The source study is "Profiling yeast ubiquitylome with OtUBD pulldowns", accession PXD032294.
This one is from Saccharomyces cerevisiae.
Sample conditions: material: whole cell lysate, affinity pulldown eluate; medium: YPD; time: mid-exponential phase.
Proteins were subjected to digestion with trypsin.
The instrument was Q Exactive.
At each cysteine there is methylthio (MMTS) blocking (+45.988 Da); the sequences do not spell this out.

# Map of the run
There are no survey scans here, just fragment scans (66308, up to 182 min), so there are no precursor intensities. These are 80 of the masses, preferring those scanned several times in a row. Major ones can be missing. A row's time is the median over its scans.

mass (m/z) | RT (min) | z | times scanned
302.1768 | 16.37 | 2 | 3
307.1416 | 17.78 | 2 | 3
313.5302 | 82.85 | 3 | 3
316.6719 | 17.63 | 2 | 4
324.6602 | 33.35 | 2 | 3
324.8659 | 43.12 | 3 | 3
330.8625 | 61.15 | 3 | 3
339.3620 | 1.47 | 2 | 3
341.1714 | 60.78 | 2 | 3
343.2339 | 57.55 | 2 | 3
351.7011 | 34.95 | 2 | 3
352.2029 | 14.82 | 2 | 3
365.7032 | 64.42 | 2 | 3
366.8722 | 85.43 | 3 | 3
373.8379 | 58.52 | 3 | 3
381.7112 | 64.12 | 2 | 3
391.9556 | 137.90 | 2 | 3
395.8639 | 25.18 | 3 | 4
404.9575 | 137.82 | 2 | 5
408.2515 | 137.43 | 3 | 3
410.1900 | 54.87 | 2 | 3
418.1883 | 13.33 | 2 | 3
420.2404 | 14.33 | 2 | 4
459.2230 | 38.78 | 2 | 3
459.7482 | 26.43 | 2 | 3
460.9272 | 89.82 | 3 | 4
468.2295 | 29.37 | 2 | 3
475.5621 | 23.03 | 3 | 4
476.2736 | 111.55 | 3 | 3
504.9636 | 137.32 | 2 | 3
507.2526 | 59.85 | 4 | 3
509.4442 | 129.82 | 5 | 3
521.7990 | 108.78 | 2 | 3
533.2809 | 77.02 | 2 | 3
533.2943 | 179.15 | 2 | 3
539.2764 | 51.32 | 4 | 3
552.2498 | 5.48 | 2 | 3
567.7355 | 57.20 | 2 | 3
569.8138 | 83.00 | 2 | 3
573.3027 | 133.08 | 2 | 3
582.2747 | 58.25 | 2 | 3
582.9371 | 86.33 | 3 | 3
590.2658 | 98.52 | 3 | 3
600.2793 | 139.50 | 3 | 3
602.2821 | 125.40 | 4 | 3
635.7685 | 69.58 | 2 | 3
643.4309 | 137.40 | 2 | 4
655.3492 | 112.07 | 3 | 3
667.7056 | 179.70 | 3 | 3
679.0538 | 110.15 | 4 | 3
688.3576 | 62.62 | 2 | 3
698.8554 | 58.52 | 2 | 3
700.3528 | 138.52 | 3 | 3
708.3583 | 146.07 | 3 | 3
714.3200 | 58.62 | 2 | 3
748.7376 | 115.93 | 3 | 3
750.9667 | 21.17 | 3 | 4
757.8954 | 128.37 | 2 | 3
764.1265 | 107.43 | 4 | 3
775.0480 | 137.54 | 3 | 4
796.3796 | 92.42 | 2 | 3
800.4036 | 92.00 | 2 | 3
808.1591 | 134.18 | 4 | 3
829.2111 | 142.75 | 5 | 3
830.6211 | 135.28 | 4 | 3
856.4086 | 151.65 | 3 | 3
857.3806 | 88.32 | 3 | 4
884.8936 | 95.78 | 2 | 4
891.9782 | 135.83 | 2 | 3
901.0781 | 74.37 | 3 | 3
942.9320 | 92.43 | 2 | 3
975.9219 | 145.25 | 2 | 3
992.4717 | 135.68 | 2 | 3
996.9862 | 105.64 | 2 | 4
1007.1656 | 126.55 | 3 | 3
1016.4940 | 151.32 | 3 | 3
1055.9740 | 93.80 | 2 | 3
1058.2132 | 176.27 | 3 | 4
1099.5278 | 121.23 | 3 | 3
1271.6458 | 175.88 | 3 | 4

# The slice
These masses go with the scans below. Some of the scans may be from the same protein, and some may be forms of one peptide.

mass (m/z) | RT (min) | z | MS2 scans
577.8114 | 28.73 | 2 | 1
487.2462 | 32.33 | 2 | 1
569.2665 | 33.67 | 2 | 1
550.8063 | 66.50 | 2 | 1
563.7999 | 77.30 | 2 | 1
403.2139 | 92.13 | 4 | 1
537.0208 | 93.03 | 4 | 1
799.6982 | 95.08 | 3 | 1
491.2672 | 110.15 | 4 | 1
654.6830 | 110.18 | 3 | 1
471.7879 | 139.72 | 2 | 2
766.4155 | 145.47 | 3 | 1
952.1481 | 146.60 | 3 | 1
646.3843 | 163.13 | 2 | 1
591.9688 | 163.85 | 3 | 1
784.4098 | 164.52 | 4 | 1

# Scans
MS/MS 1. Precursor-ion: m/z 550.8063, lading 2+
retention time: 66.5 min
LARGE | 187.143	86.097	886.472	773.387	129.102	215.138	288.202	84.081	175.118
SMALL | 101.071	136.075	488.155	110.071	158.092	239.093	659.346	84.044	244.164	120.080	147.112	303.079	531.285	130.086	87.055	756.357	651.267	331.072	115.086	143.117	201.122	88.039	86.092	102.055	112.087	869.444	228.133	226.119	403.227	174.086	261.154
Likeliest peptide: TIINQQDLR - 99%
Matched peaks:
  84.044 imm. Q-NH3
  86.097 imm. L/I
  87.055 imm. N
  88.039 imm. D
  101.071 imm. Q
  112.087 imm. R-NH3
  158.092 y1-NH3+
  175.118 y1+
  187.143 a2+
  215.138 b2+
  228.133 int IN
  288.202 y2+
  403.227 y3+
  531.285 y4+
  659.346 y5+
  756.357 y6-NH3+
  773.387 y6+
  869.444 y7-NH3+
  886.472 y7+

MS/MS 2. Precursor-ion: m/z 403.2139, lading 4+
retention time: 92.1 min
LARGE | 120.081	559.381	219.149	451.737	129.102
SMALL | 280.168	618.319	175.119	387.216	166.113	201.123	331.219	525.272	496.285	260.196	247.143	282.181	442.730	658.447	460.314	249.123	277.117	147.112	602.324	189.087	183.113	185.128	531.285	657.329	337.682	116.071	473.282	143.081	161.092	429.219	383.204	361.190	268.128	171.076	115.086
Likeliest peptide: FKPSTFEVDLDRR - 99%
Matched peaks:
  120.081 imm. F
  161.092 int ST-CO
  166.113 y2++
  171.076 int ST-H2O
  175.119 y1+
  189.087 int ST
  249.123 int TF
  277.117 int FE
  280.168 y4++
  331.219 y2+
  337.682 y5++
  387.216 y6++
  429.219 y3-NH3+
  442.730 y7-H2O++
  451.737 y7++
  525.272 y8++
  657.329 y5-NH3+

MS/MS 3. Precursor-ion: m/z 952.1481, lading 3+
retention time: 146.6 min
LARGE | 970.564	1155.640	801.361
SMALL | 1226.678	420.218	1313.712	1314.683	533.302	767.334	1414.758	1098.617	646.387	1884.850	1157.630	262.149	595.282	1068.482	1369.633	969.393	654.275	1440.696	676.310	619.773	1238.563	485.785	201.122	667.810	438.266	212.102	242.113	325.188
Likeliest peptide: unassigned

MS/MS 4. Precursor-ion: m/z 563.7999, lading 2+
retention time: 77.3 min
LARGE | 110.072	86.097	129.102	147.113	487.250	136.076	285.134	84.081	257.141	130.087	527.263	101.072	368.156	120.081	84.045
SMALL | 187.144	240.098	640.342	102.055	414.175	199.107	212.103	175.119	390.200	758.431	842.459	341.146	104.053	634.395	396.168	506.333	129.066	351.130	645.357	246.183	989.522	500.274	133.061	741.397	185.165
Likeliest peptide: HFEILPNEK - 99%
Matched peaks:
  84.045 imm. E-H2O
  84.081 imm. K-NH3
  86.097 imm. L/I
  102.055 imm. E
  110.072 imm. H
  120.081 imm. F
  129.102 y1-H2O+
  130.087 y1-NH3+
  147.113 y1+
  212.103 int PN
  257.141 a2+
  285.134 b2+
  341.146 int PNE
  390.200 y3+
  396.168 b3-H2O+
  414.175 b3+
  487.250 y4+
  527.263 b4+
  640.342 b5+
  842.459 y7+
  989.522 y8+

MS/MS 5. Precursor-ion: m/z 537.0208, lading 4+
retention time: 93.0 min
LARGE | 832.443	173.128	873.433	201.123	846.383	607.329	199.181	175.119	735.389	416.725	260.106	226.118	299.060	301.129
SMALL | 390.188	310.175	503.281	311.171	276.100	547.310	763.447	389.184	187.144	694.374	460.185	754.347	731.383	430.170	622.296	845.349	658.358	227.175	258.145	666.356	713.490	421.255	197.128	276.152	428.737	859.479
Likeliest peptide: KREENNLEYHPQWFVR - 90%
Matched peaks:
  175.119 y1+
  416.725 y6++
  421.255 y3+
  430.170 int EYH
  607.329 y4+
  622.296 y9-H2O++
  735.389 y5+
  754.347 b6-NH3+
  832.443 y6+

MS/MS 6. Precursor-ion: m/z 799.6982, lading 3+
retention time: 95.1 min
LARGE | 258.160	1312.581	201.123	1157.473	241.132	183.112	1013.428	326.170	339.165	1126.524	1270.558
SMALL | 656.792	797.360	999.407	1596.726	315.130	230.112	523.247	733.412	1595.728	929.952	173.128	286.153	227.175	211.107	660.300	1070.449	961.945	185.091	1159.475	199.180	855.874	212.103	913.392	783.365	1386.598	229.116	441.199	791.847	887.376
Likeliest peptide: EVQTTQDPLDISASKTEECEK - 90%
Matched peaks:
  201.123 a2+
  211.107 b2-H2O+
  229.116 b2+
  326.170 int DPL
  339.165 b3-H2O+
  441.199 b4-NH3+
  855.874 y15++
  999.407 y8+
  1070.449 y9+
  1157.473 y10+
  1270.558 y11+
  1595.728 y14+
  1596.726 y14+ iso1

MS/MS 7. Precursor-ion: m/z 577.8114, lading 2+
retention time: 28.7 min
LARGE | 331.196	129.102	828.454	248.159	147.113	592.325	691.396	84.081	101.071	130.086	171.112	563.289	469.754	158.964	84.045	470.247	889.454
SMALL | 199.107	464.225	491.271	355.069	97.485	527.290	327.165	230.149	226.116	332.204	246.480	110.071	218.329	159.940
Likeliest peptide: TPQHVTGSVTK - 99%
Matched peaks:
  84.045 imm. Q-NH3
  84.081 imm. K-NH3
  101.071 imm. Q
  110.071 imm. H
  129.102 y1-H2O+
  130.086 y1-NH3+
  147.113 y1+
  171.112 a2+
  199.107 b2+
  226.116 int PQ
  230.149 y2-H2O+
  248.159 y2+
  327.165 b3+
  464.225 b4+
  469.754 y9-H2O++
  470.247 y9-NH3++
  527.290 y10++
  563.289 b5+
  592.325 y6+
  691.396 y7+
  828.454 y8+
  889.454 b9-H2O+

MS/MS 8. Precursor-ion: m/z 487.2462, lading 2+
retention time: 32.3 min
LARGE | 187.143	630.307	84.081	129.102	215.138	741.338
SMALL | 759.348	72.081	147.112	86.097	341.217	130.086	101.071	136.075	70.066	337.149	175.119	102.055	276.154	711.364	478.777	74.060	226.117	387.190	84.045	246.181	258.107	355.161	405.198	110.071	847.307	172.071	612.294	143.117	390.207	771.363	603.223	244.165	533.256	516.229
Likeliest peptide: TIEPQEEK - 99%
Matched peaks:
  70.066 imm. P
  74.060 a1+
  84.045 imm. E-H2O
  84.081 imm. K-NH3
  86.097 imm. L/I
  101.071 imm. Q
  102.055 imm. E
  129.102 y1-H2O+
  130.086 y1-NH3+
  147.112 y1+
  187.143 a2+
  215.138 b2+
  226.117 int PQ
  258.107 int QE
  276.154 y2+
  337.149 int EPQ-H2O
  355.161 int EPQ
  387.190 y3-H2O+
  405.198 y3+
  516.229 y4-NH3+
  533.256 y4+
  612.294 y5-H2O+
  630.307 y5+
  741.338 y6-H2O+
  759.348 y6+

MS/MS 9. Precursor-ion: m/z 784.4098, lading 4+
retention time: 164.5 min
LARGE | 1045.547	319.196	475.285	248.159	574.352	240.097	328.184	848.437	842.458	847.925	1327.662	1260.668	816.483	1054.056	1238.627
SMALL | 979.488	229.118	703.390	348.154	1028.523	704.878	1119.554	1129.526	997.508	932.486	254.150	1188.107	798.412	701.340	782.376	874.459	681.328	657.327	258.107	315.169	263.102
Likeliest peptide: VVEFAITHMIDALGTEFSKNDLEVGVATK - 99%
Matched peaks:
  229.118 int VE
  248.159 y2+
  319.196 y3+
  328.184 b3+
  348.154 int EFA
  475.285 y5+
  574.352 y6+
  703.390 y7+
  816.483 y8+
  847.925 y16++
  979.488 y27+++
  997.508 y19++
  1028.523 b9+
  1045.547 y10+
  1054.056 y20++
  1119.554 y21++
  1188.107 y22++
  1238.627 y23++
  1260.668 y12+
  1327.662 b12+

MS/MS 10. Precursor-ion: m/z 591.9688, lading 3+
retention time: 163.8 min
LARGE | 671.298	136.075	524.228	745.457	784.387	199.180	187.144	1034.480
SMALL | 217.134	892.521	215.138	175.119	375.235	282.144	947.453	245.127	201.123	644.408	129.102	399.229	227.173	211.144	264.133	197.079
Likeliest peptide: LLDPTTVSYIFCISR - 99%
Matched peaks:
  136.075 imm. Y
  175.119 y1+
  199.180 a2+
  201.123 int TV
  227.173 b2+
  245.127 y2-NH3+
  375.235 y3+
  524.228 y4+
  671.298 y5+
  784.387 y6+
  947.453 y7+
  1034.480 y8+

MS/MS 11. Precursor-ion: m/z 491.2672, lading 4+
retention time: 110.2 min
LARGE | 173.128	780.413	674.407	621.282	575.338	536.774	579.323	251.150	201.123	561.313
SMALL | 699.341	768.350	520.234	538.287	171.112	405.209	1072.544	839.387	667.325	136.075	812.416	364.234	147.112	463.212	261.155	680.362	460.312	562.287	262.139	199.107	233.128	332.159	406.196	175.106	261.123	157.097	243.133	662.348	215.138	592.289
Likeliest peptide: IHLQSLPTPYLHVSDGGK - 99%
Matched peaks:
  136.075 imm. Y
  147.112 y1+
  251.150 b2+
  261.155 y3+
  364.234 b3+
  463.212 y5+
  536.774 y10++
  561.313 b5-H2O+
  562.287 y6+
  579.323 b5+
  699.341 y7+
  812.416 y8+
  1072.544 y10+

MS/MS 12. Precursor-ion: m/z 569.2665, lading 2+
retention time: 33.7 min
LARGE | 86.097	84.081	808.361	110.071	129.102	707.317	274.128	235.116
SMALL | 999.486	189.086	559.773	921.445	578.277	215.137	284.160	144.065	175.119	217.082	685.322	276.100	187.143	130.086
Likeliest peptide: DTLTETSNEK - 90%
Matched peaks:
  84.081 imm. K-NH3
  86.097 imm. L/I
  129.102 y1-H2O+
  130.086 y1-NH3+
  187.143 int TL-CO
  189.086 a2+
  215.137 int TL
  217.082 b2+
  578.277 y5+
  707.317 y6+
  808.361 y7+
  921.445 y8+

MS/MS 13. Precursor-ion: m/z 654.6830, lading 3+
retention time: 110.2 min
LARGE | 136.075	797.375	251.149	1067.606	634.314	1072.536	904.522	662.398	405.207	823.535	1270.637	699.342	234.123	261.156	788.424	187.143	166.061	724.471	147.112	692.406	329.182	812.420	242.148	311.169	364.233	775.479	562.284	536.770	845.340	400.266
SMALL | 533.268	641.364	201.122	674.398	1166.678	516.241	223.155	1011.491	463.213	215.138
The same neutral mass as scan 11, at another charge and at about the same time. Recurring here: that scan's y1+, y3+, y5+, y6+, y7+, y8+, y10+ and y10++.
Likeliest peptide: IHLQSLPTPYLHVSDGGK - 99%
Matched peaks:
  136.075 imm. Y
  147.112 y1+
  201.122 int SL
  223.155 a2+
  242.148 int LQ
  251.149 b2+
  261.156 y3+
  311.169 int LQS-H2O
  329.182 int LQS
  364.233 b3+
  463.213 y5+
  536.770 y10++
  562.284 y6+
  674.398 b6-H2O+
  692.406 b6+
  699.342 y7+
  812.420 y8+
  1072.536 y10+
  1270.637 y12+

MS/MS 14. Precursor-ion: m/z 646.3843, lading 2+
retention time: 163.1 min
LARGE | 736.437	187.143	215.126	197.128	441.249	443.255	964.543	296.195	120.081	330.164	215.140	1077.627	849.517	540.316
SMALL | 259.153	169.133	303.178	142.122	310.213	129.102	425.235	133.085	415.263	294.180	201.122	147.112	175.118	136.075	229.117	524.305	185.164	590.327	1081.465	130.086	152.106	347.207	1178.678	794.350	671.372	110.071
Likeliest peptide: LTLDIPVVFFK - 99%
Matched peaks:
  120.081 imm. F
  129.102 y1-H2O+
  130.086 y1-NH3+
  147.112 y1+
  187.143 a2+
  197.128 b2-H2O+
  201.122 int LD-CO
  215.140 b2+
  229.117 int LD
  294.180 y2+
  296.195 int PVV
  310.213 b3-H2O+
  330.164 int TLD
  425.235 b4-H2O+
  441.249 y3+
  540.316 y4+
  736.437 y6+
  849.517 y7+
  964.543 y8+
  1077.627 y9+
  1178.678 y10+

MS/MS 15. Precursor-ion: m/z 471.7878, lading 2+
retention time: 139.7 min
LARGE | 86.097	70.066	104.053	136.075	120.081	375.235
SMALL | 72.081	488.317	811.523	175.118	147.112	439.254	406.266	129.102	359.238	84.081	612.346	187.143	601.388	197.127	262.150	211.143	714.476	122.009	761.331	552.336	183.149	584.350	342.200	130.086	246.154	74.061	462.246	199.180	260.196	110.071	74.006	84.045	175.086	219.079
Likeliest peptide: MPLLDIIK - 99%
Matched peaks:
  70.066 imm. P
  84.081 imm. K-NH3
  86.097 imm. L/I
  104.053 imm. M
  129.102 y1-H2O+
  130.086 y1-NH3+
  147.112 y1+
  183.149 int PL-CO
  211.143 int PL
  260.196 y2+
  342.200 int LLD
  406.266 y7++
  439.254 int PLLD
  552.336 int PLLDI
  601.388 y5+
  714.476 y6+
  811.523 y7+

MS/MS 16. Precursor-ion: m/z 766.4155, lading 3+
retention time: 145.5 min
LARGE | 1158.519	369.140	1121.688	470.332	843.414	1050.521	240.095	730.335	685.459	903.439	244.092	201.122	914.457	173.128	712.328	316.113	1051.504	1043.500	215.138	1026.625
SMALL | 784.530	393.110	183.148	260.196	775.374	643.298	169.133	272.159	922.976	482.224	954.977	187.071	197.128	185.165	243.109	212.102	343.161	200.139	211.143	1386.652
Likeliest peptide: (ac)-SREDLSIAEDLNQVSKPLLK - 99%
Matched peaks:
  173.128 int LS-CO
  183.148 int PL-CO
  201.122 int LS
  211.143 int PL
  243.109 int NQ
  260.196 y2+
  272.159 int SIA
  316.113 int AED
  343.161 int DLN
  470.332 y4+
  643.298 b5+
  685.459 y6+
  712.328 b6-H2O+
  730.335 b6+
  784.530 y7+
  843.414 b7+
  914.457 b8+
  1026.625 y9+
  1043.500 b9+
  1121.688 y10-H2O+
  1158.519 b10+

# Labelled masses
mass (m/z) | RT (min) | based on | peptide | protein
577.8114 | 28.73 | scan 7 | TPQHVTGSVTK | TIF4632
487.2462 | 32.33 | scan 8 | TIEPQEEK | BUG1
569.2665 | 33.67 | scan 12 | DTLTETSNEK | TIF4632
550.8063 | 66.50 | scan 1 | TIINQQDLR | GYP1
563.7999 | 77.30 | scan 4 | HFEILPNEK | YDR061W
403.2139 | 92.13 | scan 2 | FKPSTFEVDLDRR | PEP5
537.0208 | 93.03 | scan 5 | KREENNLEYHPQWFVR | OSH2
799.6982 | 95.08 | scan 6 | EVQTTQDPLDISASKTEECEK | TY1B-BL (or a close relative)
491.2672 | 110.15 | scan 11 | IHLQSLPTPYLHVSDGGK | FDC1
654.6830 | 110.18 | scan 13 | IHLQSLPTPYLHVSDGGK | FDC1
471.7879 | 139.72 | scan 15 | MPLLDIIK | PEP5
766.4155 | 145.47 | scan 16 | (ac)-SREDLSIAEDLNQVSKPLLK | OSH2
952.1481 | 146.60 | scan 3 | not assigned | -
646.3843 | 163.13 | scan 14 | LTLDIPVVFFK | PEP5
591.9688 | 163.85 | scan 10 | LLDPTTVSYIFCISR | SCL1
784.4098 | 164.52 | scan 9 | VVEFAITHMIDALGTEFSKNDLEVGVATK | SCL1

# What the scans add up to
- Scans 2, 14 and 15: 3 peptides of E3 ubiquitin-protein ligase PEP5 (PEP5, P12868). These scans cover residues 594-606, 853-860 and 933-943 of its 1029 residues.
- Scans 5 and 16: 2 peptides of Oxysterol-binding protein homolog 2 (OSH2, Q12451). These scans cover residues 2-21 and 1235-1250 of its 1283 residues.
- Scans 7 and 12: 2 peptides of Eukaryotic initiation factor 4F subunit p130 (TIF4632, P39936). These scans cover residues 207-216 and 301-311 of its 914 residues.
- Scans 9 and 10: 2 peptides of Proteasome subunit alpha type-1 (SCL1, P21243). These scans cover residues 63-77 and 202-230 of its 252 residues.